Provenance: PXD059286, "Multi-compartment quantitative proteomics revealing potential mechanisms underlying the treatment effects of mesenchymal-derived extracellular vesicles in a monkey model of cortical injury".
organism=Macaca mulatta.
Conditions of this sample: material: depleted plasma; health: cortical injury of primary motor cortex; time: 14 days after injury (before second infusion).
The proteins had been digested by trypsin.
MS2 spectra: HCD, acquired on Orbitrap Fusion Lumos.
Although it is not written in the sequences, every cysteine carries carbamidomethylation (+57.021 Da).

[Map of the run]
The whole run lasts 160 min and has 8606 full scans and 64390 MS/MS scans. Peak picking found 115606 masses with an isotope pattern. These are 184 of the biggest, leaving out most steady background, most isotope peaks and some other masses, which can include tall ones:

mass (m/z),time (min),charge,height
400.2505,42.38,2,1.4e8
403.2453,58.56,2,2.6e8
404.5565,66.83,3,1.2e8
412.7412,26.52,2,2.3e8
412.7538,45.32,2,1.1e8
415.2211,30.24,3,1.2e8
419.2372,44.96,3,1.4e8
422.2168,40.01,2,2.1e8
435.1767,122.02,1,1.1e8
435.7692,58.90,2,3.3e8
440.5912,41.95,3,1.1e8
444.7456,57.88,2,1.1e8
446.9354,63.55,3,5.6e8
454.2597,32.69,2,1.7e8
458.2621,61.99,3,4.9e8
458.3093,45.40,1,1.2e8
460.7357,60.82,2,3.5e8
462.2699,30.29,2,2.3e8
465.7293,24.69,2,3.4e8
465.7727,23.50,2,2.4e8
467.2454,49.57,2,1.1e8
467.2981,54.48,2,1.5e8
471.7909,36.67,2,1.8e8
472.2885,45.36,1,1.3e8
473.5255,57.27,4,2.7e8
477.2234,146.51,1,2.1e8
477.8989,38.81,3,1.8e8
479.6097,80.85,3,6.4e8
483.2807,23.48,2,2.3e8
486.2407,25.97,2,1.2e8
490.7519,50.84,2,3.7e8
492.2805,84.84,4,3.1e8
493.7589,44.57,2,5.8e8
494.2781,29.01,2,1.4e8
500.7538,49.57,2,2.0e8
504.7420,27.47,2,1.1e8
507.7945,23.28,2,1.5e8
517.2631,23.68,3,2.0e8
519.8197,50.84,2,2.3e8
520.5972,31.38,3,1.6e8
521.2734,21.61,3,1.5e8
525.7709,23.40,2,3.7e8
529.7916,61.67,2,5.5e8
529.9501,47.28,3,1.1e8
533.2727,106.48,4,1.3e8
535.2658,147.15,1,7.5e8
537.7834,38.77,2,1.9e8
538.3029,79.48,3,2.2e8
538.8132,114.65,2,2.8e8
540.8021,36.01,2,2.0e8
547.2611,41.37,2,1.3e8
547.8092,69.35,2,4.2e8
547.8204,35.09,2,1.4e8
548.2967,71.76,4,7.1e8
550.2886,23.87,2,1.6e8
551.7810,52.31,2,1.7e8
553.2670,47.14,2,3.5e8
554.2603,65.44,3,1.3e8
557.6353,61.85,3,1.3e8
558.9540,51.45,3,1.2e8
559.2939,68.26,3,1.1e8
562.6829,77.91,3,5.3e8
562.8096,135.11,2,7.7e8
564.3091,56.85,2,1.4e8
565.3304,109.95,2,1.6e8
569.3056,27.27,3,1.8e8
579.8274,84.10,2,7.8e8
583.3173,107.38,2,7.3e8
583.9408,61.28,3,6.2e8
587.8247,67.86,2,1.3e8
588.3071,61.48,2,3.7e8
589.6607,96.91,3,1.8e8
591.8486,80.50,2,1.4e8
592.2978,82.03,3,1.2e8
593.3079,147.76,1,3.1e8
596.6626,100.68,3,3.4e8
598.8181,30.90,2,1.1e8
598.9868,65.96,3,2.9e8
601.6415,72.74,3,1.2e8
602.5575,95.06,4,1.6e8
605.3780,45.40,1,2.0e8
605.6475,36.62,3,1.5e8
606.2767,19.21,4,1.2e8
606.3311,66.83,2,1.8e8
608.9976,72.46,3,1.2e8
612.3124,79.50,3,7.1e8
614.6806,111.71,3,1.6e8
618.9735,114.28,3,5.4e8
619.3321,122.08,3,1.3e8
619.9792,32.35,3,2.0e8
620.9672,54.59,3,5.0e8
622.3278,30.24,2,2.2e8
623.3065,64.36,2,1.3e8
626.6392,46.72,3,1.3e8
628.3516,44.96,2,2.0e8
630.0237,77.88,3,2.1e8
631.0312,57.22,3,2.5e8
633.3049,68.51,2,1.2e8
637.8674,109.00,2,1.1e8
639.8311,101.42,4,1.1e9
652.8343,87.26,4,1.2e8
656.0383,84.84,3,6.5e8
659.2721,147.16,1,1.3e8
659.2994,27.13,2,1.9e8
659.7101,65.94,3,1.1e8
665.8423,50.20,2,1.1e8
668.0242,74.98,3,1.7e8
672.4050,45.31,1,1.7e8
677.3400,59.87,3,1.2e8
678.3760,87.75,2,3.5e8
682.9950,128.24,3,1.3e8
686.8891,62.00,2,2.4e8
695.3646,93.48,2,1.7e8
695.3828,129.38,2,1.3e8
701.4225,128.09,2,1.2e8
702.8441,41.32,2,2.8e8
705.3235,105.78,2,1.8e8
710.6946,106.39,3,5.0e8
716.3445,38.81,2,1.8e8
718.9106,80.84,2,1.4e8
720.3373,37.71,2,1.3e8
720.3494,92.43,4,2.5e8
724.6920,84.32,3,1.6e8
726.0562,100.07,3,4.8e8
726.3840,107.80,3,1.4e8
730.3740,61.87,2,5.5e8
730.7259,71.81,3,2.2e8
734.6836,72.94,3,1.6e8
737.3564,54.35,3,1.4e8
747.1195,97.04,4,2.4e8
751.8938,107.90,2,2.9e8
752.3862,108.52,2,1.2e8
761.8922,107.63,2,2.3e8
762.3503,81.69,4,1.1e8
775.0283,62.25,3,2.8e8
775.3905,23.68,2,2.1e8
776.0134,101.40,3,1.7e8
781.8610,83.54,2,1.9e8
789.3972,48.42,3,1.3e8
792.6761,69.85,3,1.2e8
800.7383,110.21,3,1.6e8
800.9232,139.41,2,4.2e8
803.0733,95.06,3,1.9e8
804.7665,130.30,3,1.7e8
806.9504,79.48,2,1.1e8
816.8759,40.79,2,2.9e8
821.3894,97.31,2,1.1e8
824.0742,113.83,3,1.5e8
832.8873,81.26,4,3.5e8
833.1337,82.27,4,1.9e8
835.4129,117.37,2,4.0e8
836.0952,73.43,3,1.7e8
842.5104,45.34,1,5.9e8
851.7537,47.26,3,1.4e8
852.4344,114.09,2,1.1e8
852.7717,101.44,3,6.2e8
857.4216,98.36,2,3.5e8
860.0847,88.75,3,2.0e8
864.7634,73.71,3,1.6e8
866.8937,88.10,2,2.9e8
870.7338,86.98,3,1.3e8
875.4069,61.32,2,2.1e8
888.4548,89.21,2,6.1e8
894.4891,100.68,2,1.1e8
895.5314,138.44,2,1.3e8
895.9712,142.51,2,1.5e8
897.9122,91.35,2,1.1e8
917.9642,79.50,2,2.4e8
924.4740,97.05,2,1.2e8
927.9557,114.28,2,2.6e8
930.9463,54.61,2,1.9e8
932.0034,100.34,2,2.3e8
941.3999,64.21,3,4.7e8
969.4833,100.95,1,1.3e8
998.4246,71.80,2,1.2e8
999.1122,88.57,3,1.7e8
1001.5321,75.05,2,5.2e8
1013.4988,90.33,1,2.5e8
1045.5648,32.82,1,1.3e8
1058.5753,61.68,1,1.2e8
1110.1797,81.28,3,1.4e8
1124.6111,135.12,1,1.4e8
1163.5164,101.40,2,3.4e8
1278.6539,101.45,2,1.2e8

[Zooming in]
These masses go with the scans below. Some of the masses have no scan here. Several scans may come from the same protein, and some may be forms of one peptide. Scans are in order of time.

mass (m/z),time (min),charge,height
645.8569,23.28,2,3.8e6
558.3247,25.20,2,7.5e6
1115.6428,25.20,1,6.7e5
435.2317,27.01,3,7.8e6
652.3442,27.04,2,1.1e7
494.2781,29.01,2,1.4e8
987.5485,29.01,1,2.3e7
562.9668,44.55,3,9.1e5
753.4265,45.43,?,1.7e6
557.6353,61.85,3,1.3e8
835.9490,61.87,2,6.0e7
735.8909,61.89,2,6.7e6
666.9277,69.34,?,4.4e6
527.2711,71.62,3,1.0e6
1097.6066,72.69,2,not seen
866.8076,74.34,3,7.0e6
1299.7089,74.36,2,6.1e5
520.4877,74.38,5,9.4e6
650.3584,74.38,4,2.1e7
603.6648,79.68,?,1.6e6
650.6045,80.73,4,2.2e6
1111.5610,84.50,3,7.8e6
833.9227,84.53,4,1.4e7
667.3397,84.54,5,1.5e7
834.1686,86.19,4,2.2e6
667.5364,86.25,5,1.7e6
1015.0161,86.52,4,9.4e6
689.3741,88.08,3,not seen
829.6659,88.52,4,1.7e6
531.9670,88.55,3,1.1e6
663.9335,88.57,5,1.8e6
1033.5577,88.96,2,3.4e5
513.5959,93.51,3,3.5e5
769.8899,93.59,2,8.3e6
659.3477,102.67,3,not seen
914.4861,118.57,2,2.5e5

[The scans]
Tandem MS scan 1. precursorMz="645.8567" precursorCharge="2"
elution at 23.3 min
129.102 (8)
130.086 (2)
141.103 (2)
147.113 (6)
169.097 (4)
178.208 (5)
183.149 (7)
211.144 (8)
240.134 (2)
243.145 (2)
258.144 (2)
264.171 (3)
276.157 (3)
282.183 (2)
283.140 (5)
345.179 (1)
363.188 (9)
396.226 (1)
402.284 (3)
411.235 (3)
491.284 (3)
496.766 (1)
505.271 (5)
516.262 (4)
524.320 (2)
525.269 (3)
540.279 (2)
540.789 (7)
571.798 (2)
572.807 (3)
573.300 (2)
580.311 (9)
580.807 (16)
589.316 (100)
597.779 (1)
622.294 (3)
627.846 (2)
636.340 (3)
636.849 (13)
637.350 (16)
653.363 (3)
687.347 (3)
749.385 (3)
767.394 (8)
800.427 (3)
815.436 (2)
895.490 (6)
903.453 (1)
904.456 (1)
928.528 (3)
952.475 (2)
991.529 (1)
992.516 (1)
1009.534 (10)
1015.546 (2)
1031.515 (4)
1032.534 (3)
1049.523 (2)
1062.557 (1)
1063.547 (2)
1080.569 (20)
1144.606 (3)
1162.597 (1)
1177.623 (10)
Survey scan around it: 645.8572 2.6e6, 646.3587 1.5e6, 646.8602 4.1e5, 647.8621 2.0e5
Call: IPANKEFKSEK, almost certain
Source protein: Complement C3 (C3, H9EXI6)
Fragment assignments: y1-H2O at 129.102; y1-NH3 at 130.086; int. PA-CO at 141.103; y1 at 147.113; int. PA at 169.097; a2 at 183.149; b2 at 211.144; int. NK at 243.145; y2-H2O at 258.144; b3-H2O at 264.171; y2 at 276.157; b3 at 282.183; int. PAN at 283.140; y3-H2O at 345.179; y3 at 363.188; b4 at 396.226; int. PANK at 411.235; y4 at 491.284; y8^2+ at 505.271; b5 at 524.320; int. PANKE at 540.279; y9^2+ at 540.789; b10^2+ at 572.807; y10-H2O^2+ at 580.311; y10-NH3^2+ at 580.807; y10^2+ at 589.316; b6-NH3 at 636.340; parent-H2O^2+ at 636.849; parent-NH3^2+ at 637.350; b6 at 653.363; int. PANKEF at 687.347; y6-H2O at 749.385; y6 at 767.394; b7 at 800.427; y7 at 895.490; b8 at 928.528; y8-H2O at 991.529; y8-NH3 at 992.516; y8 at 1009.534; y9-H2O at 1062.557; y9-NH3 at 1063.547; y9 at 1080.569; b10 at 1144.606; y10 at 1177.623

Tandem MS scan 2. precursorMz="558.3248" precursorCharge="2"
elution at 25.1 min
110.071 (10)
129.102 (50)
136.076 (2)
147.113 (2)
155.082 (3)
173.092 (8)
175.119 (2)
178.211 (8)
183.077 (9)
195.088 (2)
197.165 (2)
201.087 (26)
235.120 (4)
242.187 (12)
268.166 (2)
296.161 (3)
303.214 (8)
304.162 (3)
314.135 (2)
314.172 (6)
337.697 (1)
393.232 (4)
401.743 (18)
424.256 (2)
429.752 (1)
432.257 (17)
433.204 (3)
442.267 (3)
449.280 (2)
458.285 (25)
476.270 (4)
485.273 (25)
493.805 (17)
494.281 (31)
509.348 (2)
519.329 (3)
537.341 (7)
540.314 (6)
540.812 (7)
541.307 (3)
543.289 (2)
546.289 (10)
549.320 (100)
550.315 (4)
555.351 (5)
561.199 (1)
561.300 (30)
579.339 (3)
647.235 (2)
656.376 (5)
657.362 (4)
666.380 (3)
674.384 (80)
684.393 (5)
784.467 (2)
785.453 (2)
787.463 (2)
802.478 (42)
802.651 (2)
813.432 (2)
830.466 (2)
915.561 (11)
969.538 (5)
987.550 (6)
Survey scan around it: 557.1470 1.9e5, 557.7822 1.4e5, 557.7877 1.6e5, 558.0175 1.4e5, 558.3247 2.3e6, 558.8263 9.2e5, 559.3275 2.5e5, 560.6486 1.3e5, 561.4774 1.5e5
Call: EALKLEERK, almost certain
Source protein: a variant or close relative of Complement C3 (C3, H9EXI6)
Fragment assignments: y1-H2O at 129.102; y1 at 147.113; a2 at 173.092; b2-H2O at 183.077; b2 at 201.087; int. LK at 242.187; b3-H2O at 296.161; y2 at 303.214; b3 at 314.172; y5^2+ at 337.697; y6-NH3^2+ at 393.232; y6^2+ at 401.743; b4-H2O at 424.256; y3 at 432.257; b4 at 442.267; y7-H2O^2+ at 449.280; y7^2+ at 458.285; b8-H2O^2+ at 476.270; b8^2+ at 485.273; y8^2+ at 493.805; b5-H2O at 537.341; y4-H2O at 543.289; parent-H2O^2+ at 549.320; b5 at 555.351; y4 at 561.300; y5-H2O at 656.376; y5-NH3 at 657.362; b6-H2O at 666.380; y5 at 674.384; b6 at 684.393; y6-H2O at 784.467; y6-NH3 at 785.453; y6 at 802.478; b7 at 813.432; y7 at 915.561; b8 at 969.538

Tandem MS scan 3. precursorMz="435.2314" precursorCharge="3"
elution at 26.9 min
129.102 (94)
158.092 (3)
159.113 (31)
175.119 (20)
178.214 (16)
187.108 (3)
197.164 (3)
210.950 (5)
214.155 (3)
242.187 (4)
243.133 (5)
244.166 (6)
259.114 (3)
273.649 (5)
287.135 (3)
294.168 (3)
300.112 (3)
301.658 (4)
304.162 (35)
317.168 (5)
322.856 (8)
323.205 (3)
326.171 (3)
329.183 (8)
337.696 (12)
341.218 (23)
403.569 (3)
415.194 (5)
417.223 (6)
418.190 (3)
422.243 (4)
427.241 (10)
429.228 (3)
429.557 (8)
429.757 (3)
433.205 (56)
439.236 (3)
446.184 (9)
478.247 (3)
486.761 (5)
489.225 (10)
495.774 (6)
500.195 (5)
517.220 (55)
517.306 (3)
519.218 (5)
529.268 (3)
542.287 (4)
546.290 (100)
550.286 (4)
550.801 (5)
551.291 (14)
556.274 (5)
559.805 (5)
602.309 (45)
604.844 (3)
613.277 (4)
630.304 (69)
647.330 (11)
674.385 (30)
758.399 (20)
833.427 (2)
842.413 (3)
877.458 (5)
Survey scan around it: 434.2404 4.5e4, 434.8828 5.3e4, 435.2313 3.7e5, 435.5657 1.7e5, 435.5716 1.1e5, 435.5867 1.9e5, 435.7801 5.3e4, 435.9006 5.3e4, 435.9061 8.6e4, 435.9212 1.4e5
Call: CREALKLEER, almost certain
Source protein: a variant or close relative of Complement C3 (C3, H9EXI6)
Fragment assignments: y1-NH3 at 158.092; y1 at 175.119; int. LK at 242.187; int. LE at 243.133; b4^2+ at 259.114; y4^2+ at 273.649; y2-NH3 at 287.135; b2-NH3 at 300.112; y2 at 304.162; y5-NH3^2+ at 329.183; y5^2+ at 337.696; y3-H2O at 415.194; a3 at 418.190; b7-H2O^2+ at 427.241; parent-H2O^3+ at 429.228; parent-NH3^3+ at 429.557; y7^2+ at 429.757; y3 at 433.205; b3 at 446.184; a4 at 489.225; b4-NH3 at 500.195; b4 at 517.220; y4-NH3 at 529.268; y4 at 546.290; a5 at 602.309; b5-NH3 at 613.277; b5 at 630.304; y5 at 674.385; b6 at 758.399

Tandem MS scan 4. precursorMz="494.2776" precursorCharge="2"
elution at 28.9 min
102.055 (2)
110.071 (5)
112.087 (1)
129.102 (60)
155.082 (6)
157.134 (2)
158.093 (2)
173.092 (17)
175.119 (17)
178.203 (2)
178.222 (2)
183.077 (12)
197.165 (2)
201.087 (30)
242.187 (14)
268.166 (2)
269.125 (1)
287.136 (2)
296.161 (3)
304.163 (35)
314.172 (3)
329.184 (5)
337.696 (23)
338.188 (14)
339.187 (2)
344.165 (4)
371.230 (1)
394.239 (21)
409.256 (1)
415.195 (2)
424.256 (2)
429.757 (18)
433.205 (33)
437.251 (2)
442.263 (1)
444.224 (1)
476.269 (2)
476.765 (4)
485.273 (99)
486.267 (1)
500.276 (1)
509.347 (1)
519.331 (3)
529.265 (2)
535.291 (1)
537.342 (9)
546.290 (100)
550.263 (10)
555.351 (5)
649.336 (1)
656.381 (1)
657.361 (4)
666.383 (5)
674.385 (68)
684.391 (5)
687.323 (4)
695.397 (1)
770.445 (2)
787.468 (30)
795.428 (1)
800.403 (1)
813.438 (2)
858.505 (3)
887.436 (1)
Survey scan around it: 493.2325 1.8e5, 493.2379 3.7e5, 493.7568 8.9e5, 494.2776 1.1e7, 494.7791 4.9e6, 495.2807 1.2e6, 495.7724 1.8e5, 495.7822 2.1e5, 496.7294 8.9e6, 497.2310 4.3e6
Against scan 2, the neutral mass is about 128.09 Da lighter. Recurring here: that scan's b2, b3, b4, b5, b6 and b7. Shifted by that mass: that scan's y2 to 175.119 (y1 here), y3 to 304.163 (y2 here), y4 to 433.205 (y3 here), y5 to 546.290 (y4 here), y6 to 674.385 (y5 here).
Call: EALKLEER, almost certain
Source protein: a variant or close relative of Complement C3 (C3, H9EXI6)
Fragment assignments: a1 at 102.055; immonium R-NH3 at 112.087; y1-NH3 at 158.093; a2 at 173.092; y1 at 175.119; b2-H2O at 183.077; b2 at 201.087; int. LK at 242.187; y2-NH3 at 287.136; b3-H2O at 296.161; y2 at 304.163; b3 at 314.172; y5-NH3^2+ at 329.184; y5^2+ at 337.696; int. KLE at 371.230; y6^2+ at 394.239; y3-H2O at 415.195; b4-H2O at 424.256; y7^2+ at 429.757; y3 at 433.205; b4 at 442.263; parent-H2O^2+ at 485.273; int. KLEE at 500.276; y4-NH3 at 529.265; b5-H2O at 537.342; y4 at 546.290; b5 at 555.351; y5-NH3 at 657.361; b6-H2O at 666.383; y5 at 674.385; b6 at 684.391; y6-NH3 at 770.445; y6 at 787.468; b7-H2O at 795.428; b7 at 813.438; y7 at 858.505

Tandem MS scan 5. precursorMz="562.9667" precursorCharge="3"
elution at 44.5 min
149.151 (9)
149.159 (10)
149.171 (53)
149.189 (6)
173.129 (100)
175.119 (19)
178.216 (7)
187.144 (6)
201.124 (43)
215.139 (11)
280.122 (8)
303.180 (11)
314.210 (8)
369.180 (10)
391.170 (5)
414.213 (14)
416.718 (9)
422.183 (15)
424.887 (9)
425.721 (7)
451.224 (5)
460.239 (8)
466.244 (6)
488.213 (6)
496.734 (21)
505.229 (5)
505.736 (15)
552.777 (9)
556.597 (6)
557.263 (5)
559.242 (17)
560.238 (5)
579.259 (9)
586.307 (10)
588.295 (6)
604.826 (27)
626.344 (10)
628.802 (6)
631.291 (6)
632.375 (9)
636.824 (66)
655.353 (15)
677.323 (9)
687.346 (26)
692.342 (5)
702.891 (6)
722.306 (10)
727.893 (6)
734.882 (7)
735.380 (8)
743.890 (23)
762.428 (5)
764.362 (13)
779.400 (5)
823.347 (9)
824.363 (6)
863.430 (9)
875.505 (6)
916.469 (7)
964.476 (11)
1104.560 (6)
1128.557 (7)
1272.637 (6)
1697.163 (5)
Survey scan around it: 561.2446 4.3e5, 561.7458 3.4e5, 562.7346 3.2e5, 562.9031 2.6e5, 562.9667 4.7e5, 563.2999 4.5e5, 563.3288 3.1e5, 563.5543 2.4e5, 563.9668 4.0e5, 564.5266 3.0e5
Call: TVLTPATSHM[+15.9949]GSVTIR, almost certain
Source protein: Complement C3 (C3, H9EXI6)
Fragment assignments: a2 at 173.129; y1 at 175.119; int. LT-CO at 187.144; b2 at 201.124; int. LT at 215.139; b3 at 314.210; y10^2+ at 552.777; y11^2+ at 588.295; y12-CH4SO^2+ at 604.826; y6 at 632.375; y12^2+ at 636.824; y13^2+ at 687.346; y14-H2O^2+ at 734.882; y14-NH3^2+ at 735.380; y14^2+ at 743.890; y8 at 916.469; y10 at 1104.560; y12 at 1272.637

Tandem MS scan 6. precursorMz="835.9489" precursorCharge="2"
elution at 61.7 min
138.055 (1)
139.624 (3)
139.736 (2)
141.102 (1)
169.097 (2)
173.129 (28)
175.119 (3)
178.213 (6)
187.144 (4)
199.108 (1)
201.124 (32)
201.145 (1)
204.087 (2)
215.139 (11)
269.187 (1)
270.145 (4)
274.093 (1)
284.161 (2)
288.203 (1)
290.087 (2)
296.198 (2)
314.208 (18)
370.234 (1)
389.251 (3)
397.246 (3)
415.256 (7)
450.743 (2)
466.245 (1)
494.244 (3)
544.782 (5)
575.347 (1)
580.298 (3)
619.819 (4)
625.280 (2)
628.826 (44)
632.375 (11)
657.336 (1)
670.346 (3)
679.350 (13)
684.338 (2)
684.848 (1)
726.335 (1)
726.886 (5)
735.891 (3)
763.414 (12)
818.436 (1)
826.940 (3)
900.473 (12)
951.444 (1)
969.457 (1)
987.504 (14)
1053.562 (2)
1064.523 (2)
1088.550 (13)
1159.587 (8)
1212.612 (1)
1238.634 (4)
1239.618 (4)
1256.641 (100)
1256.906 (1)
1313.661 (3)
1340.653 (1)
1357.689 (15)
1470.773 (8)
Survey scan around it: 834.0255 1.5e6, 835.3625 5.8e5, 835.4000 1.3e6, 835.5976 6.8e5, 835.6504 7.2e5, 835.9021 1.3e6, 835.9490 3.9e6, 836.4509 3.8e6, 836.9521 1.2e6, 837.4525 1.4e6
Compared with scan 5, this peptide measures about 16.00 Da lighter. The peaks in common include scan 5's b2, b3, y1 and y6. Shifted by that mass, divided by the ion's charge: scan 5's y8 to 900.473, y10 to 1088.550, y10^2+ to 544.782, y11^2+ to 580.298, y12 to 1256.641.
Call: TVLTPATSHMGSVTIR, almost certain
Source protein: Complement C3 (C3, H9EXI6)
Fragment assignments: int. PA-CO at 141.102; int. PA at 169.097; a2 at 173.129; y1 at 175.119; int. LT-CO at 187.144; int. TP at 199.108; b2 at 201.124; int. LT at 215.139; int. TPA at 270.145; y2 at 288.203; b3-H2O at 296.198; b3 at 314.208; y3 at 389.251; b4-H2O at 397.246; b4 at 415.256; y8^2+ at 450.743; y10^2+ at 544.782; y5 at 575.347; y11^2+ at 580.298; y12-H2O^2+ at 619.819; int. PATSHM at 625.280; y12^2+ at 628.826; y6 at 632.375; y13-H2O^2+ at 670.346; y13^2+ at 679.350; y14-H2O^2+ at 726.886; y14^2+ at 735.891; y7 at 763.414; parent-H2O^2+ at 826.940; y8 at 900.473; y9 at 987.504; y10 at 1088.550; y11 at 1159.587; y12-H2O at 1238.634; y12-NH3 at 1239.618; y12 at 1256.641; y13-NH3 at 1340.653; y13 at 1357.689; y14 at 1470.773

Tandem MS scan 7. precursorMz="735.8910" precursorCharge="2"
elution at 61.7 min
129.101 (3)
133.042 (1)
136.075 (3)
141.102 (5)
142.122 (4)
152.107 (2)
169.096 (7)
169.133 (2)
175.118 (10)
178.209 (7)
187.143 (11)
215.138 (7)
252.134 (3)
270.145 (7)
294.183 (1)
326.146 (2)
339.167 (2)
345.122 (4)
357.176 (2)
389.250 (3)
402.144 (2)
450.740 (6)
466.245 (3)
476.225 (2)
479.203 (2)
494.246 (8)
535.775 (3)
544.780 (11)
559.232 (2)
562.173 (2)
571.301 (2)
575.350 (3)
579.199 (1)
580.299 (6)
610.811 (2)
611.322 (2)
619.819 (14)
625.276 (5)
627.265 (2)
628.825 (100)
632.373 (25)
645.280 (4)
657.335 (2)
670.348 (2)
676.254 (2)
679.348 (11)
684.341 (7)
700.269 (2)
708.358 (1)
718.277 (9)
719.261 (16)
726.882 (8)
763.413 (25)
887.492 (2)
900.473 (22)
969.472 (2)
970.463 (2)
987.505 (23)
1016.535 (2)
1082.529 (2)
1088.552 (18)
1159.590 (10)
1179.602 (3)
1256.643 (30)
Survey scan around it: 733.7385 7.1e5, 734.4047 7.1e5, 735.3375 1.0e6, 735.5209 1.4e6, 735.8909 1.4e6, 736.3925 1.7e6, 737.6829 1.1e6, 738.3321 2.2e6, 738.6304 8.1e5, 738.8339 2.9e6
Relative to scan 6, this peptide measures about 200.12 Da lighter. The two peak together, so the shorter may have broken off the longer in the ion source. Recurring here: scan 6's y9, y10, y10^2+, y11, y11^2+, y12, y12^2+ and y13^2+. Moved by the same mass: that scan's b4 to 215.138 (b2 here).
Call: LTPATSHMGSVTIR, almost certain
Source protein: Complement C3 (C3, H9EXI6)
Fragment assignments: int. PA-CO at 141.102; int. PA at 169.096; y1 at 175.118; a2 at 187.143; b2 at 215.138; int. TPA-H2O at 252.134; int. TPA at 270.145; b3-H2O at 294.183; int. TSH at 326.146; int. PATS at 357.176; y3 at 389.250; y8^2+ at 450.740; y10-H2O^2+ at 535.775; y10^2+ at 544.780; y5 at 575.350; y11^2+ at 580.299; y12-H2O^2+ at 619.819; int. PATSHM at 625.276; y12^2+ at 628.825; y6 at 632.373; y13-H2O^2+ at 670.348; y13^2+ at 679.348; parent-H2O^2+ at 726.882; y7 at 763.413; y8 at 900.473; y9 at 987.505; b11 at 1082.529; y10 at 1088.552; y11 at 1159.590; y12 at 1256.643

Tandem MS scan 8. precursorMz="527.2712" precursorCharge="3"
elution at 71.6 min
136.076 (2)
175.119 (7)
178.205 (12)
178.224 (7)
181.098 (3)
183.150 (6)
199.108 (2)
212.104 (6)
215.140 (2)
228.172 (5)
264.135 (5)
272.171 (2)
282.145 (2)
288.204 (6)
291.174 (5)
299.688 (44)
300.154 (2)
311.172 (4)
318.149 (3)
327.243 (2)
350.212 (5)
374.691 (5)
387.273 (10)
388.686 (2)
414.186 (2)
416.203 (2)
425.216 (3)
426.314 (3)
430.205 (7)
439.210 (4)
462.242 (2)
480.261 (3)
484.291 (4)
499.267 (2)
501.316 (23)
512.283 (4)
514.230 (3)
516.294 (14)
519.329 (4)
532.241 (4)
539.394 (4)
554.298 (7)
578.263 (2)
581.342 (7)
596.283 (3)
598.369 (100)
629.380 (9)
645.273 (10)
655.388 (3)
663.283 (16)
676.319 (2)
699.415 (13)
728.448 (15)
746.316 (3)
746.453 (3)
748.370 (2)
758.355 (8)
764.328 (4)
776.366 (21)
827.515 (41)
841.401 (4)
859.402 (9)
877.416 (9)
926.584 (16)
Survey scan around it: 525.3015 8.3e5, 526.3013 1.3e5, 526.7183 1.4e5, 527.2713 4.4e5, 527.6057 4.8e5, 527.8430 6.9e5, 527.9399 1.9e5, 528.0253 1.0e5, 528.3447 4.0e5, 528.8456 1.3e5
Call: GTPMYSMITPNVLR, highly likely
Source protein: Complement C3 (C3, H9EXI6)
Fragment assignments: immonium Y at 136.076; y1 at 175.119; int. TP-H2O at 181.098; int. TP at 199.108; int. PN at 212.104; int. IT at 215.140; y2 at 288.204; y5-NH3^2+ at 291.174; y5^2+ at 299.688; int. PNV at 311.172; y6^2+ at 350.212; y3 at 387.273; y4-NH3 at 484.291; y4 at 501.316; y5-NH3 at 581.342; y5 at 598.369; y6 at 699.415

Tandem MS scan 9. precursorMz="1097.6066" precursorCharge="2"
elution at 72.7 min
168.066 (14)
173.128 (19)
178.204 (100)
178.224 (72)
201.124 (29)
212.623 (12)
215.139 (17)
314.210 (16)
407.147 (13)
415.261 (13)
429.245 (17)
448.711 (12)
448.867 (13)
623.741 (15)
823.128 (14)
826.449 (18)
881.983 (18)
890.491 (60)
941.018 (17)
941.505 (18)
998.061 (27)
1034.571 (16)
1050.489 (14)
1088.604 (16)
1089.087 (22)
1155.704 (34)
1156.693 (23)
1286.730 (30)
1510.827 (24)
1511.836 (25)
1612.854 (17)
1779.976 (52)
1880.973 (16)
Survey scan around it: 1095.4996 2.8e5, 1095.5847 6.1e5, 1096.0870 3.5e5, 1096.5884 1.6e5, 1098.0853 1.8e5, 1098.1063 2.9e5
Against scan 6, this peptide measures about 523.32 Da heavier. The peaks in common include that scan's b2, b3 and b4. Shifted by that mass, divided by the ion's charge: that scan's y6 to 1155.704 (y11 here), y7 to 1286.730 (y12 here), y9 to 1510.827 (y14 here), y12 to 1779.976 (y17 here), y12^2+ to 890.491 (y17^2+ here).
Call: TVLTPATSHMGSVTIRIPANK, highly likely
Source protein: Complement C3 (C3, H9EXI6)
Fragment assignments: a2 at 173.128; b2 at 201.124; int. LT at 215.139; b3 at 314.210; b4 at 415.261; y4 at 429.245; y17-NH3^2+ at 881.983; y17^2+ at 890.491; y18^2+ at 941.018; parent-H2O^2+ at 1088.604; parent-NH3^2+ at 1089.087; y11 at 1155.704; y12 at 1286.730; y14 at 1510.827; y14 M+1 at 1511.836; y17 at 1779.976; y18 at 1880.973

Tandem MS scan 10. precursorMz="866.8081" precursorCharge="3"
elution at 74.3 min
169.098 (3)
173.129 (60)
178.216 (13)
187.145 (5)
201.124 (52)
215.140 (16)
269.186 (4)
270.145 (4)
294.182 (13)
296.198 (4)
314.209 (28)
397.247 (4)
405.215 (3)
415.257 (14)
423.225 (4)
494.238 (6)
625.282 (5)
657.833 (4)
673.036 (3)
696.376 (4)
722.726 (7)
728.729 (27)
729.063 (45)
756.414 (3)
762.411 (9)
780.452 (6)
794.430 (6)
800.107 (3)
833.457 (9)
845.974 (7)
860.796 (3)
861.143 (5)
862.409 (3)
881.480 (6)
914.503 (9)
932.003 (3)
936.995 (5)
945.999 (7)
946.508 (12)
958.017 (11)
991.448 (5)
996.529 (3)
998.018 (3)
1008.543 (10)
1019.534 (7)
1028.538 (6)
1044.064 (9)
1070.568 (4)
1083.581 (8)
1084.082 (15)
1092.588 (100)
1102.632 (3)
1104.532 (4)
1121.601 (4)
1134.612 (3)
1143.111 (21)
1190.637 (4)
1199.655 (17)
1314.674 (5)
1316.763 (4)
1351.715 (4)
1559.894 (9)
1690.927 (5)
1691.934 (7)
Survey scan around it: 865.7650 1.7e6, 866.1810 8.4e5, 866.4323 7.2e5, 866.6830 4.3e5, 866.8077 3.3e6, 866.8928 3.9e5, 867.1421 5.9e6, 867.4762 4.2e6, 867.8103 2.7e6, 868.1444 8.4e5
Against scan 9, this peptide measures about 404.20 Da heavier. Shared peaks include scan 9's b2, b3 and b4. Shifted by that mass, divided by the ion's charge: scan 9's y4 to 833.457 (y7 here), y11 to 1559.894 (y14 here), y12 to 1690.927 (y15 here), y17^2+ to 1092.588 (y20^2+ here), y18^2+ to 1143.111 (y21^2+ here).
Call: TVLTPATSHMGSVTIRIPANKEFK, almost certain
Source protein: Complement C3 (C3, H9EXI6)
Fragment assignments: int. PA at 169.098; a2 at 173.129; int. LT-CO at 187.145; b2 at 201.124; int. LT at 215.140; int. TPA at 270.145; y2 at 294.182; b3-H2O at 296.198; b3 at 314.209; b4-H2O at 397.247; y3-H2O at 405.215; b4 at 415.257; y3 at 423.225; int. PATSH at 494.238; int. PATSHM at 625.282; y21^3+ at 762.411; y14^2+ at 780.452; y22^3+ at 800.107; y7 at 833.457; y15^2+ at 845.974; parent-NH3^3+ at 861.143; y16^2+ at 914.503; y17^2+ at 958.017; y18^2+ at 1008.543; y19^2+ at 1044.064; y20-H2O^2+ at 1083.581; y20-NH3^2+ at 1084.082; y20^2+ at 1092.588; y9 at 1102.632; y21^2+ at 1143.111; y22^2+ at 1199.655; y11 at 1316.763; y14 at 1559.894; y15 at 1690.927; y15 M+1 at 1691.934

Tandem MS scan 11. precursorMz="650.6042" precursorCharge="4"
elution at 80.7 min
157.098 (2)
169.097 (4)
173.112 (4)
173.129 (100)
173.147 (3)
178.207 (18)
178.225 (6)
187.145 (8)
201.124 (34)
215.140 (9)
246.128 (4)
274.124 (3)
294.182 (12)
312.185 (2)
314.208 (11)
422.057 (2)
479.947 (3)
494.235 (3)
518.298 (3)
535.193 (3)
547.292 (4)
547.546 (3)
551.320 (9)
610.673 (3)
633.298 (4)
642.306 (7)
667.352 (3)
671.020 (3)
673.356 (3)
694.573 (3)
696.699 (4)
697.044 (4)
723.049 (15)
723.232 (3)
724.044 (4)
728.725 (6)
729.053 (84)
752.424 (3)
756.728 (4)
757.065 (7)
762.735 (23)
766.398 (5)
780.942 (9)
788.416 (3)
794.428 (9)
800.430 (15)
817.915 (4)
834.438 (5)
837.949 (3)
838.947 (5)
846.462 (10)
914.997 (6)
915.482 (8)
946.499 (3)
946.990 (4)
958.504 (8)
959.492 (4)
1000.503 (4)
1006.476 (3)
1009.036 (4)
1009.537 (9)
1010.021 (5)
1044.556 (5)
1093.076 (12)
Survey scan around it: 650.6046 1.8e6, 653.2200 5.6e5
Relative to scan 10, the neutral mass is about 0.99 Da heavier. Shared peaks include scan 10's b2, b3 and y2. Moved by the same mass, divided by the ion's charge: that scan's y7 to 834.438, y14^2+ to 780.942, y15^2+ to 846.462, y16^2+ to 914.997, y17^2+ to 958.504.
Call: TVLTPATSHMGSVTIRIPAN[+0.9840]KEFK, highly likely
Source protein: Complement C3 (C3, H9EXI6)
Fragment assignments: int. PA at 169.097; a2 at 173.129; int. LT-CO at 187.145; b2 at 201.124; int. LT at 215.140; y2 at 294.182; b3 at 314.208; int. PATSH at 494.235; y4 at 551.320; y19^3+ at 696.699; y20^3+ at 729.053; y13^2+ at 752.424; y21^3+ at 762.735; y14^2+ at 780.942; y22^3+ at 800.430; y7 at 834.438; y15-NH3^2+ at 837.949; y15^2+ at 846.462; y16^2+ at 914.997; y17^2+ at 958.504; y18^2+ at 1009.036; y18^2+ M+1 at 1009.537; y19^2+ at 1044.556; y20^2+ at 1093.076

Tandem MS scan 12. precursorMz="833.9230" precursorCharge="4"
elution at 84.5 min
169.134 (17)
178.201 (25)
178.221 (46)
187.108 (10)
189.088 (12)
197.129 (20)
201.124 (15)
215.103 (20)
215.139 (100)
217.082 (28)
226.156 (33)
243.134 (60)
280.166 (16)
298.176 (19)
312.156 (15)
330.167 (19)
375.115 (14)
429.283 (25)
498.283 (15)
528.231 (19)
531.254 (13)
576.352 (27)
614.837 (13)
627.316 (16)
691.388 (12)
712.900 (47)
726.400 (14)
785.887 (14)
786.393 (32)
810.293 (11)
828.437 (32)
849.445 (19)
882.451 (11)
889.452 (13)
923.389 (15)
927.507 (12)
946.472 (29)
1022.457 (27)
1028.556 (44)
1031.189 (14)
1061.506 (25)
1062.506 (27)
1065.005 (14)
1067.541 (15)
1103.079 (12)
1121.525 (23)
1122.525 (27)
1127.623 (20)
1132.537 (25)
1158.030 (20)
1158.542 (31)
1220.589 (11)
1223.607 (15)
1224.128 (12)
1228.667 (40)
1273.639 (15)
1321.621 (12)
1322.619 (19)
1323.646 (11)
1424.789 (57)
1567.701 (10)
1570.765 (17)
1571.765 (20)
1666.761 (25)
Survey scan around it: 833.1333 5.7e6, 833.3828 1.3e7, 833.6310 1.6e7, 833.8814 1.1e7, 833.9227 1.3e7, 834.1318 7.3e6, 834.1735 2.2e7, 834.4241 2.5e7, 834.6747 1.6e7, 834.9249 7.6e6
Call: LESEETVVLEAHDANGDVPVTVTVHDFPGKK, highly likely
Source protein: Complement C3 (C3, H9EXI6)
Fragment assignments: a2 at 215.139; b2 at 243.134; y5-NH3^2+ at 280.166; int. PVT at 298.176; b3-H2O at 312.156; b3 at 330.167; y4 at 429.283; y5 at 576.352; y11^2+ at 614.837; y13^2+ at 712.900; y7 at 828.437; y8 at 927.507; y9 at 1028.556; y10 at 1127.623; y11 at 1228.667; y13 at 1424.789

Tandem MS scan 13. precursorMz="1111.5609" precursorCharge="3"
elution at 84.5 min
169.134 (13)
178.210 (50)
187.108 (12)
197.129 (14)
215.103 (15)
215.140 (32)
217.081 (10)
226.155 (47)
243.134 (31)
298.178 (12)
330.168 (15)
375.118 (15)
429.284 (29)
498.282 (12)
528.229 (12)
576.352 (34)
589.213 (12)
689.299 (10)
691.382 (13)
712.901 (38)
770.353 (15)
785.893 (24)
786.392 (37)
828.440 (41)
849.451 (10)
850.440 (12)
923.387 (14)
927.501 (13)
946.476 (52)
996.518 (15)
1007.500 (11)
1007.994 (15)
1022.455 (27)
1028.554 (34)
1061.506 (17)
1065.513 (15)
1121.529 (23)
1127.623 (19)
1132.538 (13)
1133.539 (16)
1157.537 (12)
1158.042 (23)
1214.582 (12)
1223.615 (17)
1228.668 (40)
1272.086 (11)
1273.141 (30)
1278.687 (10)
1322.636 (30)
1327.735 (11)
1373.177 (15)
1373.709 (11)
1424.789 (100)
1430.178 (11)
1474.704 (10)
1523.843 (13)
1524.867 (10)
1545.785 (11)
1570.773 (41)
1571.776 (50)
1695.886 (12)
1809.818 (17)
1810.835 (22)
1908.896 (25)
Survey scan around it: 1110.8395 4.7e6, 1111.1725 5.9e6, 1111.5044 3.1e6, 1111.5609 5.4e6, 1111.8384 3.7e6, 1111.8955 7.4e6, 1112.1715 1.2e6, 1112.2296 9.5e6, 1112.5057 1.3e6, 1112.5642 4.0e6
Same neutral mass as scan 12, in a different charge state and at about the same time. Recurring here: that scan's y5, y7, y8, y9, y10, y11, y13 and y13^2+.
Call: LESEETVVLEAHDANGDVPVTVTVHDFPGKK, almost certain
Source protein: Complement C3 (C3, H9EXI6)
Fragment assignments: int. VP-CO at 169.134; int. DV-CO at 187.108; int. VP at 197.129; int. DV at 215.103; a2 at 215.140; int. ES at 217.081; b2 at 243.134; int. PVT at 298.178; b3 at 330.168; y4 at 429.284; y5 at 576.352; b6 at 689.299; y6 at 691.382; y13^2+ at 712.901; b7-H2O at 770.353; y7 at 828.440; y8 at 927.501; y9 at 1028.554; y10 at 1127.623; y23^2+ at 1223.615; y11 at 1228.668; y24^2+ at 1273.141; y12 at 1327.735; y13 at 1424.789; y14 at 1523.843; y29^2+ at 1545.785; y16 at 1695.886; b17 at 1809.818; b17 M+1 at 1810.835; b18 at 1908.896

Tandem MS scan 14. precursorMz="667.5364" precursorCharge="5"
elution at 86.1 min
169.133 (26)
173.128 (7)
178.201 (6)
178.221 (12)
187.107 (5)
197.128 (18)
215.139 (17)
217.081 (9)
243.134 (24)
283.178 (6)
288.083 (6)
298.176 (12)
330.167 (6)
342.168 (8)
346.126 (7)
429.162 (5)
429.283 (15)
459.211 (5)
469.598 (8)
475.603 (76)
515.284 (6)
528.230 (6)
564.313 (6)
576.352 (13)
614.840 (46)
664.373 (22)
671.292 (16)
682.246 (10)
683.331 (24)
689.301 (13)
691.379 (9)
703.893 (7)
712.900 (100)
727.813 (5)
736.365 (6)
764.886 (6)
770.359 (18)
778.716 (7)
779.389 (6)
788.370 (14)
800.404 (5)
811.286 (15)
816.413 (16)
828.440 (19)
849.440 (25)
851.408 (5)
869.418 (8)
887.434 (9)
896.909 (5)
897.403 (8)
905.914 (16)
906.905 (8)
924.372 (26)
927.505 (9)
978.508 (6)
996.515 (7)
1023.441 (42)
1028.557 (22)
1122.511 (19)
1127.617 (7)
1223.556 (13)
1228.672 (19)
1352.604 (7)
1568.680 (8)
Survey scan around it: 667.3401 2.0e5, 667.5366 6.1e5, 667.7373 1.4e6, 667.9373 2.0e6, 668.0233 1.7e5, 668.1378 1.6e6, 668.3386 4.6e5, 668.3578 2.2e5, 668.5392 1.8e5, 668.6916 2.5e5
Relative to scan 12, this peptide measures about 0.98 Da heavier. Shared peaks include scan 12's y5, y7, y8, y9, y10, y11, y11^2+ and y13^2+.
Call: LESEETVVLEAHDAN[+0.9840]GDVPVTVTVHDFPGKK, highly likely
Source protein: Complement C3 (C3, H9EXI6)
Fragment assignments: int. VP-CO at 169.133; int. VP at 197.128; a2 at 215.139; int. ES at 217.081; b2 at 243.134; int. PGK at 283.178; int. N[+0.9840]GD at 288.083; int. PVT at 298.176; b3 at 330.167; int. ESE at 346.126; y4 at 429.283; b4 at 459.211; y13^3+ at 475.603; y10^2+ at 564.313; y5 at 576.352; y11^2+ at 614.840; y12^2+ at 664.373; b6-H2O at 671.292; b6 at 689.301; y6 at 691.379; y13-H2O^2+ at 703.893; y13^2+ at 712.900; b7-H2O at 770.359; y22^3+ at 778.716; b7 at 788.370; y23^3+ at 816.413; y7 at 828.440; y24^3+ at 849.440; b8 at 887.434; b17-H2O^2+ at 896.909; b17-H2O^2+ M+1 at 897.403; b17^2+ at 905.914; y8 at 927.505; y9 at 1028.557; y10 at 1127.617; y11 at 1228.672

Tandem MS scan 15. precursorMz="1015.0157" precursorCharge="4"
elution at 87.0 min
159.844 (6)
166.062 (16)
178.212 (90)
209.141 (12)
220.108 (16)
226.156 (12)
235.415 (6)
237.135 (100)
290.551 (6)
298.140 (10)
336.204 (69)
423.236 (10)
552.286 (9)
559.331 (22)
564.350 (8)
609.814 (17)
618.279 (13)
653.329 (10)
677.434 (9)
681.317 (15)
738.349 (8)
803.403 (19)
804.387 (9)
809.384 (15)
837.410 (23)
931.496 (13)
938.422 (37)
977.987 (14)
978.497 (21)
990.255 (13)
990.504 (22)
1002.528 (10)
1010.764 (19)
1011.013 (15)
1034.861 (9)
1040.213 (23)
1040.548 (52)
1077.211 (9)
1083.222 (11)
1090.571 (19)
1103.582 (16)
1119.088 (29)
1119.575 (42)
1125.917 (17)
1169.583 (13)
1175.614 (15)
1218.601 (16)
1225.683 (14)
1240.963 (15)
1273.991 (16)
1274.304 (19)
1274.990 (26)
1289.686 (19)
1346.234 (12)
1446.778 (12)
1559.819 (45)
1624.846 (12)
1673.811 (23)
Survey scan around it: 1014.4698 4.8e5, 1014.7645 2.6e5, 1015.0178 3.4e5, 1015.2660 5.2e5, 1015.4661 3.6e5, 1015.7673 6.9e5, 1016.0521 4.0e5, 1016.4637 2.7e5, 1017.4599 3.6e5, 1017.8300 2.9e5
Call: VHVSEEGAEPEAMLQVLGPKPALPAGTEDTAKEDAANRK as its M+1 isotope, more likely than not; VHVSEEGAEPEAMLEVLGPKPALPAGTEDTAKEDAANRK, less likely
The fragments do not clearly separate these candidates.
Source protein: Gelsolin (GSN, F7HP21), if the peptide is right
Fragment assignments, assuming the first: a2 at 209.141; int. PK at 226.156; b2 at 237.135; int. AEP at 298.140; b3 at 336.204; b4 at 423.236; b5 at 552.286; y5 at 559.331; y11^2+ at 609.814; b12^2+ at 618.279; a6 at 653.329; b6 at 681.317; b7 at 738.349; y7 at 803.403; b15^2+ at 804.387; b8 at 809.384; y16^2+ at 837.410; y8 at 931.496; b9 at 938.422; y19^2+ at 977.987; b19-H2O^2+ at 978.497; y9 at 1002.528; y30^3+ at 1040.213; y30^3+ M+1 at 1040.548; y31^3+ at 1083.222; y21^2+ at 1090.571; y10 at 1103.582; y22^2+ at 1119.088; y33^3+ at 1125.917; y23^2+ at 1175.614; y11 at 1218.601; y36^3+ at 1240.963; y37^3+ at 1273.991; y28^2+ at 1446.778; y30^2+ at 1559.819; y16 at 1673.811

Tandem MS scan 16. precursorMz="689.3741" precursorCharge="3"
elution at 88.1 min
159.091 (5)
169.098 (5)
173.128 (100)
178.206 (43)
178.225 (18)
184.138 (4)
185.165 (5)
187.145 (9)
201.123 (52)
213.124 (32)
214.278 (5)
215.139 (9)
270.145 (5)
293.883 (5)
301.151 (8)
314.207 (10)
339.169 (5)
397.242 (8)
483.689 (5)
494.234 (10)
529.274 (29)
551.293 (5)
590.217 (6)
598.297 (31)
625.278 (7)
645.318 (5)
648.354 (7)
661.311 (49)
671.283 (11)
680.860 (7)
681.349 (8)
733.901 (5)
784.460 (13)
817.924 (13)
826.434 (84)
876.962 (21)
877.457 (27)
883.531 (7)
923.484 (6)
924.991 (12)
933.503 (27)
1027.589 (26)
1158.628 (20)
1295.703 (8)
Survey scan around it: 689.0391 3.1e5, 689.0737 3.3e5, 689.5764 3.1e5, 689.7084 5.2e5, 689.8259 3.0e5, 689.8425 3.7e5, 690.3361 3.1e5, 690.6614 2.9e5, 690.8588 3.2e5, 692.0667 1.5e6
Compared with scan 9, the neutral mass is about 128.10 Da lighter. Shared peaks include scan 9's b2 and b3. Moved by the same mass, divided by the ion's charge: scan 9's y4 to 301.151 (y3 here), y11 to 1027.589 (y10 here), y12 to 1158.628 (y11 here), y17^2+ to 826.434 (y16^2+ here), y18^2+ to 876.962 (y17^2+ here).
Call: TVLTPATSHMGSVTIRIPAN, highly likely
Source protein: Complement C3 (C3, H9EXI6)
Fragment assignments: int. PA at 169.098; a2 at 173.128; int. LT-CO at 187.145; b2 at 201.123; int. LT at 215.139; int. TPA at 270.145; y3 at 301.151; b3 at 314.207; b4-H2O at 397.242; int. PATSH at 494.234; int. PATSHM at 625.278; y12^2+ at 648.354; y7 at 784.460; b16-H2O^2+ at 817.924; y16^2+ at 826.434; y17^2+ at 876.962; y17^2+ M+1 at 877.457; y8 at 883.531; b18-NH3^2+ at 923.484; y18-NH3^2+ at 924.991; y18^2+ at 933.503; y10 at 1027.589; y11 at 1158.628; y12 at 1295.703

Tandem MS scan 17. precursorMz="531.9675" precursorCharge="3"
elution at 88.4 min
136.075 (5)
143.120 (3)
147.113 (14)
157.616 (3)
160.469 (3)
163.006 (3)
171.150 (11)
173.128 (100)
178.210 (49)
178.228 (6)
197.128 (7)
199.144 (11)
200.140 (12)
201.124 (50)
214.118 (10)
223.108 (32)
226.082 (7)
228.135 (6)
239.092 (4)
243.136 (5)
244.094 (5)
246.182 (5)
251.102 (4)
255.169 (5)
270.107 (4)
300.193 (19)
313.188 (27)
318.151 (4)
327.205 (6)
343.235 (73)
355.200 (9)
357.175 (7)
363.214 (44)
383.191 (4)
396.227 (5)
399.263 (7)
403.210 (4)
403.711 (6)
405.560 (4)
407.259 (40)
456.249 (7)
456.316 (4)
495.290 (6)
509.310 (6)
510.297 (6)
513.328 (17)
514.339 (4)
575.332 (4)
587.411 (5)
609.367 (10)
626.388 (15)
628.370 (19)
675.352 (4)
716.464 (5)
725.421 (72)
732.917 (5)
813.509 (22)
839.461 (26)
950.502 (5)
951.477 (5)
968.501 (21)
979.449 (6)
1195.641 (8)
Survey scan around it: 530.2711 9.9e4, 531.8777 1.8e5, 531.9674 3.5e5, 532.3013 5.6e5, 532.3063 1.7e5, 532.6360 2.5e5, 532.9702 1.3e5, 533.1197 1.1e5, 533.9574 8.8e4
Call: TVVVNIENPDGIPVK, almost certain
Source protein: Complement C3 (C3, H9EXI6)
Fragment assignments: y1 at 147.113; int. VV-CO at 171.150; a2 at 173.128; int. PV at 197.128; int. VV at 199.144; int. NI-CO at 200.140; b2 at 201.124; int. VN at 214.118; int. EN-H2O at 226.082; int. NI at 228.135; int. IE at 243.136; int. EN at 244.094; y2 at 246.182; int. PDG at 270.107; b3 at 300.193; int. VVN at 313.188; int. VNI at 327.205; y3 at 343.235; int. NIE at 357.175; y7^2+ at 363.214; int. PDGI at 383.191; b4 at 399.263; int. VNIE at 456.249; y4 at 456.316; b5-H2O at 495.290; b6-NH3 at 609.367; b6 at 626.388; y6 at 628.370; y7 at 725.421; y8 at 839.461; y9-H2O at 950.502; y9-NH3 at 951.477; y9 at 968.501; y11 at 1195.641

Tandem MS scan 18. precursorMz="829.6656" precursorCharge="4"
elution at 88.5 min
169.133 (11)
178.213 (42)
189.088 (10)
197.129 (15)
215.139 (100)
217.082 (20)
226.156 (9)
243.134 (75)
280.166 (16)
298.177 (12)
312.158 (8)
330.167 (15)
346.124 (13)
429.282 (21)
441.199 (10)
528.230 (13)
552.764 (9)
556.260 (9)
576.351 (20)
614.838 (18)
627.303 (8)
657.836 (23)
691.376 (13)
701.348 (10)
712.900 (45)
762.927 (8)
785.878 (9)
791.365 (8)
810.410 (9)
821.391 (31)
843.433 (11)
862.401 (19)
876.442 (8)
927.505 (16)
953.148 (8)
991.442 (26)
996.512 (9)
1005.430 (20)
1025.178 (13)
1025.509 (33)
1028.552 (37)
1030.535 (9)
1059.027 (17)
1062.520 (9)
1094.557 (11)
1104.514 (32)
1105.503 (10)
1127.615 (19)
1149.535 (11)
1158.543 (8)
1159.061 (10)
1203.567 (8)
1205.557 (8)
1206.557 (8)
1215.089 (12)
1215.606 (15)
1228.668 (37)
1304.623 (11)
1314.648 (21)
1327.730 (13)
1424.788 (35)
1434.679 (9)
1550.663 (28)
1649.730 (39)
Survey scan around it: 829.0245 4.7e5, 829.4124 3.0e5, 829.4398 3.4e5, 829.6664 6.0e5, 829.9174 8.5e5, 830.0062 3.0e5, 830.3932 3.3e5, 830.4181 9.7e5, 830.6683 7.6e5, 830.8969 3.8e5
Compared with scan 13, the neutral mass is about 17.03 Da lighter. The peaks in common include that scan's y6, y8, y9, y10, y11, y12, y13 and y13^2+.
Call: LESEETVVLEAHDAN[-17.0265]GDVPVTVTVHDFPGKK, about even
Source protein: Complement C3 (C3, H9EXI6), if the peptide is right
Fragment assignments: int. VP-CO at 169.133; int. ES-CO at 189.088; int. VP at 197.129; a2 at 215.139; int. ES at 217.082; b2 at 243.134; y5-NH3^2+ at 280.166; int. PVT at 298.177; b3-H2O at 312.158; b3 at 330.167; int. ESE at 346.124; y4 at 429.282; b4-H2O at 441.199; y5 at 576.351; y11^2+ at 614.838; y6 at 691.376; y13^2+ at 712.900; y23^3+ at 810.410; y24^3+ at 843.433; y25^3+ at 876.442; y8 at 927.505; y27^3+ at 953.148; y29^3+ at 1025.178; y29^3+ M+1 at 1025.509; y9 at 1028.552; y10 at 1127.615; y11 at 1228.668; b25-NH3^2+ at 1304.623; y12 at 1327.730; y13 at 1424.788; b13-H2O at 1434.679

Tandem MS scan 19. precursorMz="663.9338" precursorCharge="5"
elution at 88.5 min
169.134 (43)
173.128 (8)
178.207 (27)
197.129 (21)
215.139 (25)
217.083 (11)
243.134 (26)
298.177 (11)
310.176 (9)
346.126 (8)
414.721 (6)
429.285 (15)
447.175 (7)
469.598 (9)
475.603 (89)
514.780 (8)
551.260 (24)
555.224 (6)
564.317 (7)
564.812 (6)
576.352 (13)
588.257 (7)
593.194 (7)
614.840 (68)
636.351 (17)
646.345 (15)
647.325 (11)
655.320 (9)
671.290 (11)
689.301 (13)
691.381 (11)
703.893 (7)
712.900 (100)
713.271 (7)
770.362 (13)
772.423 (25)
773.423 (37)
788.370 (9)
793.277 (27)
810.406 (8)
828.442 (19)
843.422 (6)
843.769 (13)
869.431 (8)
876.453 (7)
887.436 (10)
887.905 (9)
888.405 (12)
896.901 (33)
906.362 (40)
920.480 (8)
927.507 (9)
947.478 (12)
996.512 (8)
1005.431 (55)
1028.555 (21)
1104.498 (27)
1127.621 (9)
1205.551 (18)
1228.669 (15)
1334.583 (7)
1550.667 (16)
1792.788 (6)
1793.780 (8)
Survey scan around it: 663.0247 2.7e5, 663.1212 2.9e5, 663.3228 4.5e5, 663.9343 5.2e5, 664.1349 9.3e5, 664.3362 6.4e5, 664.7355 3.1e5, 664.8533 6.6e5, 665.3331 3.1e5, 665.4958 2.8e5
Relative to scan 13, the neutral mass is about 17.03 Da lighter. The peaks in common include that scan's y5, y6, y7, y8, y9, y10, y11 and y13^2+. Moved by the same mass: scan 13's b17 to 1792.788.
Call: LESEETVVLEAHDAN[-17.0265]GDVPVTVTVHDFPGKK, more likely than not
Source protein: Complement C3 (C3, H9EXI6), if the peptide is right
Fragment assignments: int. VP-CO at 169.134; int. VP at 197.129; a2 at 215.139; int. ES at 217.083; b2 at 243.134; int. PVT at 298.177; int. ESE at 346.126; y7^2+ at 414.721; y4 at 429.285; int. SEET at 447.175; y13^3+ at 475.603; y9^2+ at 514.780; y10^2+ at 564.317; y5 at 576.352; b5 at 588.257; y11^2+ at 614.840; b6-H2O at 671.290; b6 at 689.301; y6 at 691.381; y13-H2O^2+ at 703.893; y13^2+ at 712.900; b7-H2O at 770.362; b7 at 788.370; y23^3+ at 810.406; y7 at 828.442; y24^3+ at 843.422; b8-H2O at 869.431; y25^3+ at 876.453; b8 at 887.436; b17-H2O^2+ at 887.905; b17-H2O^2+ M+1 at 888.405; b17^2+ at 896.901; y8 at 927.507; y9 at 1028.555; y10 at 1127.621; y11 at 1228.669; b17 at 1792.788; b17 M+1 at 1793.780

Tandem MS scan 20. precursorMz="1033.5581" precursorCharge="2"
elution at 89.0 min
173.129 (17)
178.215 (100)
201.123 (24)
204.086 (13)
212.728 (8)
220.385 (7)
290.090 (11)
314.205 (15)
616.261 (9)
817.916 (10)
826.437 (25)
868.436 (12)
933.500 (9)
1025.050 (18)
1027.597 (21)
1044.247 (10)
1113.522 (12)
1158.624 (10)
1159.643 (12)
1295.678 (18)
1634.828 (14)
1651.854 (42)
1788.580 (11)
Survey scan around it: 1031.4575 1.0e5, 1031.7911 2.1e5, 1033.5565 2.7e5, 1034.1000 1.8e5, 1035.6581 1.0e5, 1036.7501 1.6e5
Same neutral mass as scan 16, in a different charge state. Shared peaks include scan 16's b2, b3, y10, y11, y12, y16^2+ and y18^2+.
Call: TVLTPATSHMGSVTIRIPAN, highly likely
Source protein: Complement C3 (C3, H9EXI6)
Fragment assignments: a2 at 173.129; b2 at 201.123; b3 at 314.205; y16-NH3^2+ at 817.916; y16^2+ at 826.437; y17-NH3^2+ at 868.436; y18^2+ at 933.500; parent-NH3^2+ at 1025.050; y10 at 1027.597; y11 at 1158.624; y12 at 1295.678; y16-NH3 at 1634.828; y16 at 1651.854

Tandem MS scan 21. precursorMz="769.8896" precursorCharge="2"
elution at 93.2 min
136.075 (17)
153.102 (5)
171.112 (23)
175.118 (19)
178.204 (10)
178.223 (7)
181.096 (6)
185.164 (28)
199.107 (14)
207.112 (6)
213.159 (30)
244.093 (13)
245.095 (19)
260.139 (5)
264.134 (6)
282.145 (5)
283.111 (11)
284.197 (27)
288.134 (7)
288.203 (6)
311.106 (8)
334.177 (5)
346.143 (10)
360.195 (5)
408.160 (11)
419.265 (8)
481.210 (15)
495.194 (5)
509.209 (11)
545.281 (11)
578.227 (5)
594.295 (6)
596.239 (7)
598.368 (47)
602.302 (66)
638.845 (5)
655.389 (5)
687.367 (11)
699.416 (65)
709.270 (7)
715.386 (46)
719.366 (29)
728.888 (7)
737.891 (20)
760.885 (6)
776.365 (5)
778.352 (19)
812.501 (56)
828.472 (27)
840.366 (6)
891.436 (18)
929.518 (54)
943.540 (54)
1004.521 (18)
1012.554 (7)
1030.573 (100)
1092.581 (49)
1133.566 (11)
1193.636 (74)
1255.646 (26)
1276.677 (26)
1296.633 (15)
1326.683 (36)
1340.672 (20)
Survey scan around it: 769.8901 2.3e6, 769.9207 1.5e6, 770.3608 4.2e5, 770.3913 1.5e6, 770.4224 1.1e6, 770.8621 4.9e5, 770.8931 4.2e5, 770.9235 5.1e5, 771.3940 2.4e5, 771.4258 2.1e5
Compared with scan 8, this peptide measures about 41.03 Da lighter. Recurring here: scan 8's y1, y2, y5 and y6.
Call: TPM[+15.9949]YSMITPNVLR, almost certain
Source protein: Complement C3 (C3, H9EXI6)
Fragment assignments: immonium Y at 136.075; a2 at 171.112; y1 at 175.118; b2-H2O at 181.096; int. VL-CO at 185.164; b2 at 199.107; int. VL at 213.159; int. PM[+15.9949] at 245.095; b3-CH4SO at 282.145; int. M[+15.9949]Y-CO at 283.111; y2 at 288.203; int. M[+15.9949]Y at 311.106; b3 at 346.143; int. PM[+15.9949]Y at 408.160; a4 at 481.210; int. PM[+15.9949]YS at 495.194; b4 at 509.209; b5-H2O at 578.227; b5 at 596.239; y5 at 598.368; y12-CH4SO^2+ at 687.367; y6 at 699.416; b6-H2O at 709.270; y12^2+ at 719.366; parent-CH4SO^2+ at 737.891; parent-H2O^2+ at 760.885; b7-CH4SO at 776.365; y7 at 812.501; b7 at 840.366; y8 at 943.540; y9-H2O at 1012.554; y9 at 1030.573; y10 at 1193.636; y11-CH4SO at 1276.677; y11 at 1340.672

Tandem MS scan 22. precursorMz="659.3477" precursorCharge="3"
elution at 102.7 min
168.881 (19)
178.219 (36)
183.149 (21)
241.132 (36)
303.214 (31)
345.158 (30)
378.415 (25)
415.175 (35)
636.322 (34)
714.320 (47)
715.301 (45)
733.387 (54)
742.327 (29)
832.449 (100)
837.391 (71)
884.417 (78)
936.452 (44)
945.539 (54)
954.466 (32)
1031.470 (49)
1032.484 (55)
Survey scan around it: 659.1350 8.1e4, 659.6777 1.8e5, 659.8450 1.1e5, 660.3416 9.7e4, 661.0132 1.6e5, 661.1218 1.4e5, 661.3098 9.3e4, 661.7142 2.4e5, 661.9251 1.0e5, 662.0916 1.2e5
Call: KVEGTAFVIFGIQD[-18.0106]GEQR, less likely; KVEGTAFVIFGIQDGE[-18.0106]QR, less likely
The fragments leave the site open.
Source protein: Complement C3 (C3, H9EXI6), if the peptide is right
Fragment assignments, assuming the first: y6 at 714.320; b7 at 733.387; b8 at 832.449; y8 at 884.417; b9 at 945.539; y9 at 1031.470

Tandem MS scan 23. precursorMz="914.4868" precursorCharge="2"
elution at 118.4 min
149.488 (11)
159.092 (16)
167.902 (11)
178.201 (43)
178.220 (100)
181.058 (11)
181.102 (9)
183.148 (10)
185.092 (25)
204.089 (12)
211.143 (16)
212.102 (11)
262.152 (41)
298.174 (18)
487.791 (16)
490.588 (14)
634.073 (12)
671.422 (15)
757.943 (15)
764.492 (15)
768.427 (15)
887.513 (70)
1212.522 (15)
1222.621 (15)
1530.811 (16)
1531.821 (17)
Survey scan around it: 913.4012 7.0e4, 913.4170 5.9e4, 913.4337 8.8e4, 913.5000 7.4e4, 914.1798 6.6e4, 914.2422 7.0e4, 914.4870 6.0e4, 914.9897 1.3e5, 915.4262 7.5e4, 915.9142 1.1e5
Call: not identified

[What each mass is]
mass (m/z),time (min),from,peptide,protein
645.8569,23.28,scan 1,IPANKEFKSEK,Complement C3 (H9EXI6)
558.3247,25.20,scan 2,EALKLEERK,a variant or close relative of Complement C3 (H9EXI6)
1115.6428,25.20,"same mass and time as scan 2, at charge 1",EALKLEERK,a variant or close relative of Complement C3 (H9EXI6)
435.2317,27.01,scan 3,CREALKLEER,a variant or close relative of Complement C3 (H9EXI6)
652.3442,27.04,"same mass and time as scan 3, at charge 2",CREALKLEER,a variant or close relative of Complement C3 (H9EXI6)
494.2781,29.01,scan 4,EALKLEER,a variant or close relative of Complement C3 (H9EXI6)
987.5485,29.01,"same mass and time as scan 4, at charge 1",EALKLEER,a variant or close relative of Complement C3 (H9EXI6)
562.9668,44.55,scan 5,TVLTPATSHM[+15.9949]GSVTIR,Complement C3 (H9EXI6)
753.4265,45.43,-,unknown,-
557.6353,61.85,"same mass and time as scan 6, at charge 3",TVLTPATSHMGSVTIR,Complement C3 (H9EXI6)
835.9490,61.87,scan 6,TVLTPATSHMGSVTIR,Complement C3 (H9EXI6)
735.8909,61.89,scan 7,LTPATSHMGSVTIR,Complement C3 (H9EXI6)
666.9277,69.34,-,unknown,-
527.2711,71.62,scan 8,GTPMYSMITPNVLR,Complement C3 (H9EXI6)
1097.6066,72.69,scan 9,TVLTPATSHMGSVTIRIPANK,Complement C3 (H9EXI6)
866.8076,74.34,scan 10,TVLTPATSHMGSVTIRIPANKEFK,Complement C3 (H9EXI6)
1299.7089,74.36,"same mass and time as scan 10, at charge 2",TVLTPATSHMGSVTIRIPANKEFK,Complement C3 (H9EXI6)
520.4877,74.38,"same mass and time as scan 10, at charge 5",TVLTPATSHMGSVTIRIPANKEFK,Complement C3 (H9EXI6)
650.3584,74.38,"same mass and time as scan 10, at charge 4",TVLTPATSHMGSVTIRIPANKEFK,Complement C3 (H9EXI6)
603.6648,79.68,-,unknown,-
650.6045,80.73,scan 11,TVLTPATSHMGSVTIRIPAN[+0.9840]KEFK,Complement C3 (H9EXI6)
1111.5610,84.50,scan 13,LESEETVVLEAHDANGDVPVTVTVHDFPGKK,Complement C3 (H9EXI6)
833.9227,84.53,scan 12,LESEETVVLEAHDANGDVPVTVTVHDFPGKK,Complement C3 (H9EXI6)
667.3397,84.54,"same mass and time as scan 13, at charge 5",LESEETVVLEAHDANGDVPVTVTVHDFPGKK,Complement C3 (H9EXI6)
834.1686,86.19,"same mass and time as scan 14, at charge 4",LESEETVVLEAHDAN[+0.9840]GDVPVTVTVHDFPGKK,Complement C3 (H9EXI6)
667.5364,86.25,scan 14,LESEETVVLEAHDAN[+0.9840]GDVPVTVTVHDFPGKK,Complement C3 (H9EXI6)
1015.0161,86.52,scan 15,VHVSEEGAEPEAMLQVLGPKPALPAGTEDTAKEDAANRK as its M+1 isotope (uncertain),"GSN, if the peptide is right"
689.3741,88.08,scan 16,TVLTPATSHMGSVTIRIPAN,Complement C3 (H9EXI6)
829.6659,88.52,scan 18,LESEETVVLEAHDAN[-17.0265]GDVPVTVTVHDFPGKK (uncertain),"Complement C3 (H9EXI6), if the peptide is right"
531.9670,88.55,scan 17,TVVVNIENPDGIPVK,Complement C3 (H9EXI6)
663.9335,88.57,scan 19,LESEETVVLEAHDAN[-17.0265]GDVPVTVTVHDFPGKK (uncertain),"Complement C3 (H9EXI6), if the peptide is right"
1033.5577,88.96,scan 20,TVLTPATSHMGSVTIRIPAN,Complement C3 (H9EXI6)
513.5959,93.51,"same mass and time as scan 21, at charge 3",TPM[+15.9949]YSMITPNVLR,Complement C3 (H9EXI6)
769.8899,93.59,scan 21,TPM[+15.9949]YSMITPNVLR,Complement C3 (H9EXI6)
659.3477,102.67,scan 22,KVEGTAFVIFGIQD[-18.0106]GEQR (only a guess),"Complement C3 (H9EXI6), if the peptide is right"
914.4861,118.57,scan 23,unknown,-

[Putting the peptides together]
- Scans 1, 2, 3, 4, 5, 6, 7, 8, 9, 10, 11, 12, 13, 14, 16, 17, 20 and 21: 13 peptides of Complement C3 (C3, H9EXI6) or of its close relatives. Scans 18, 19 and 22 may belong here too.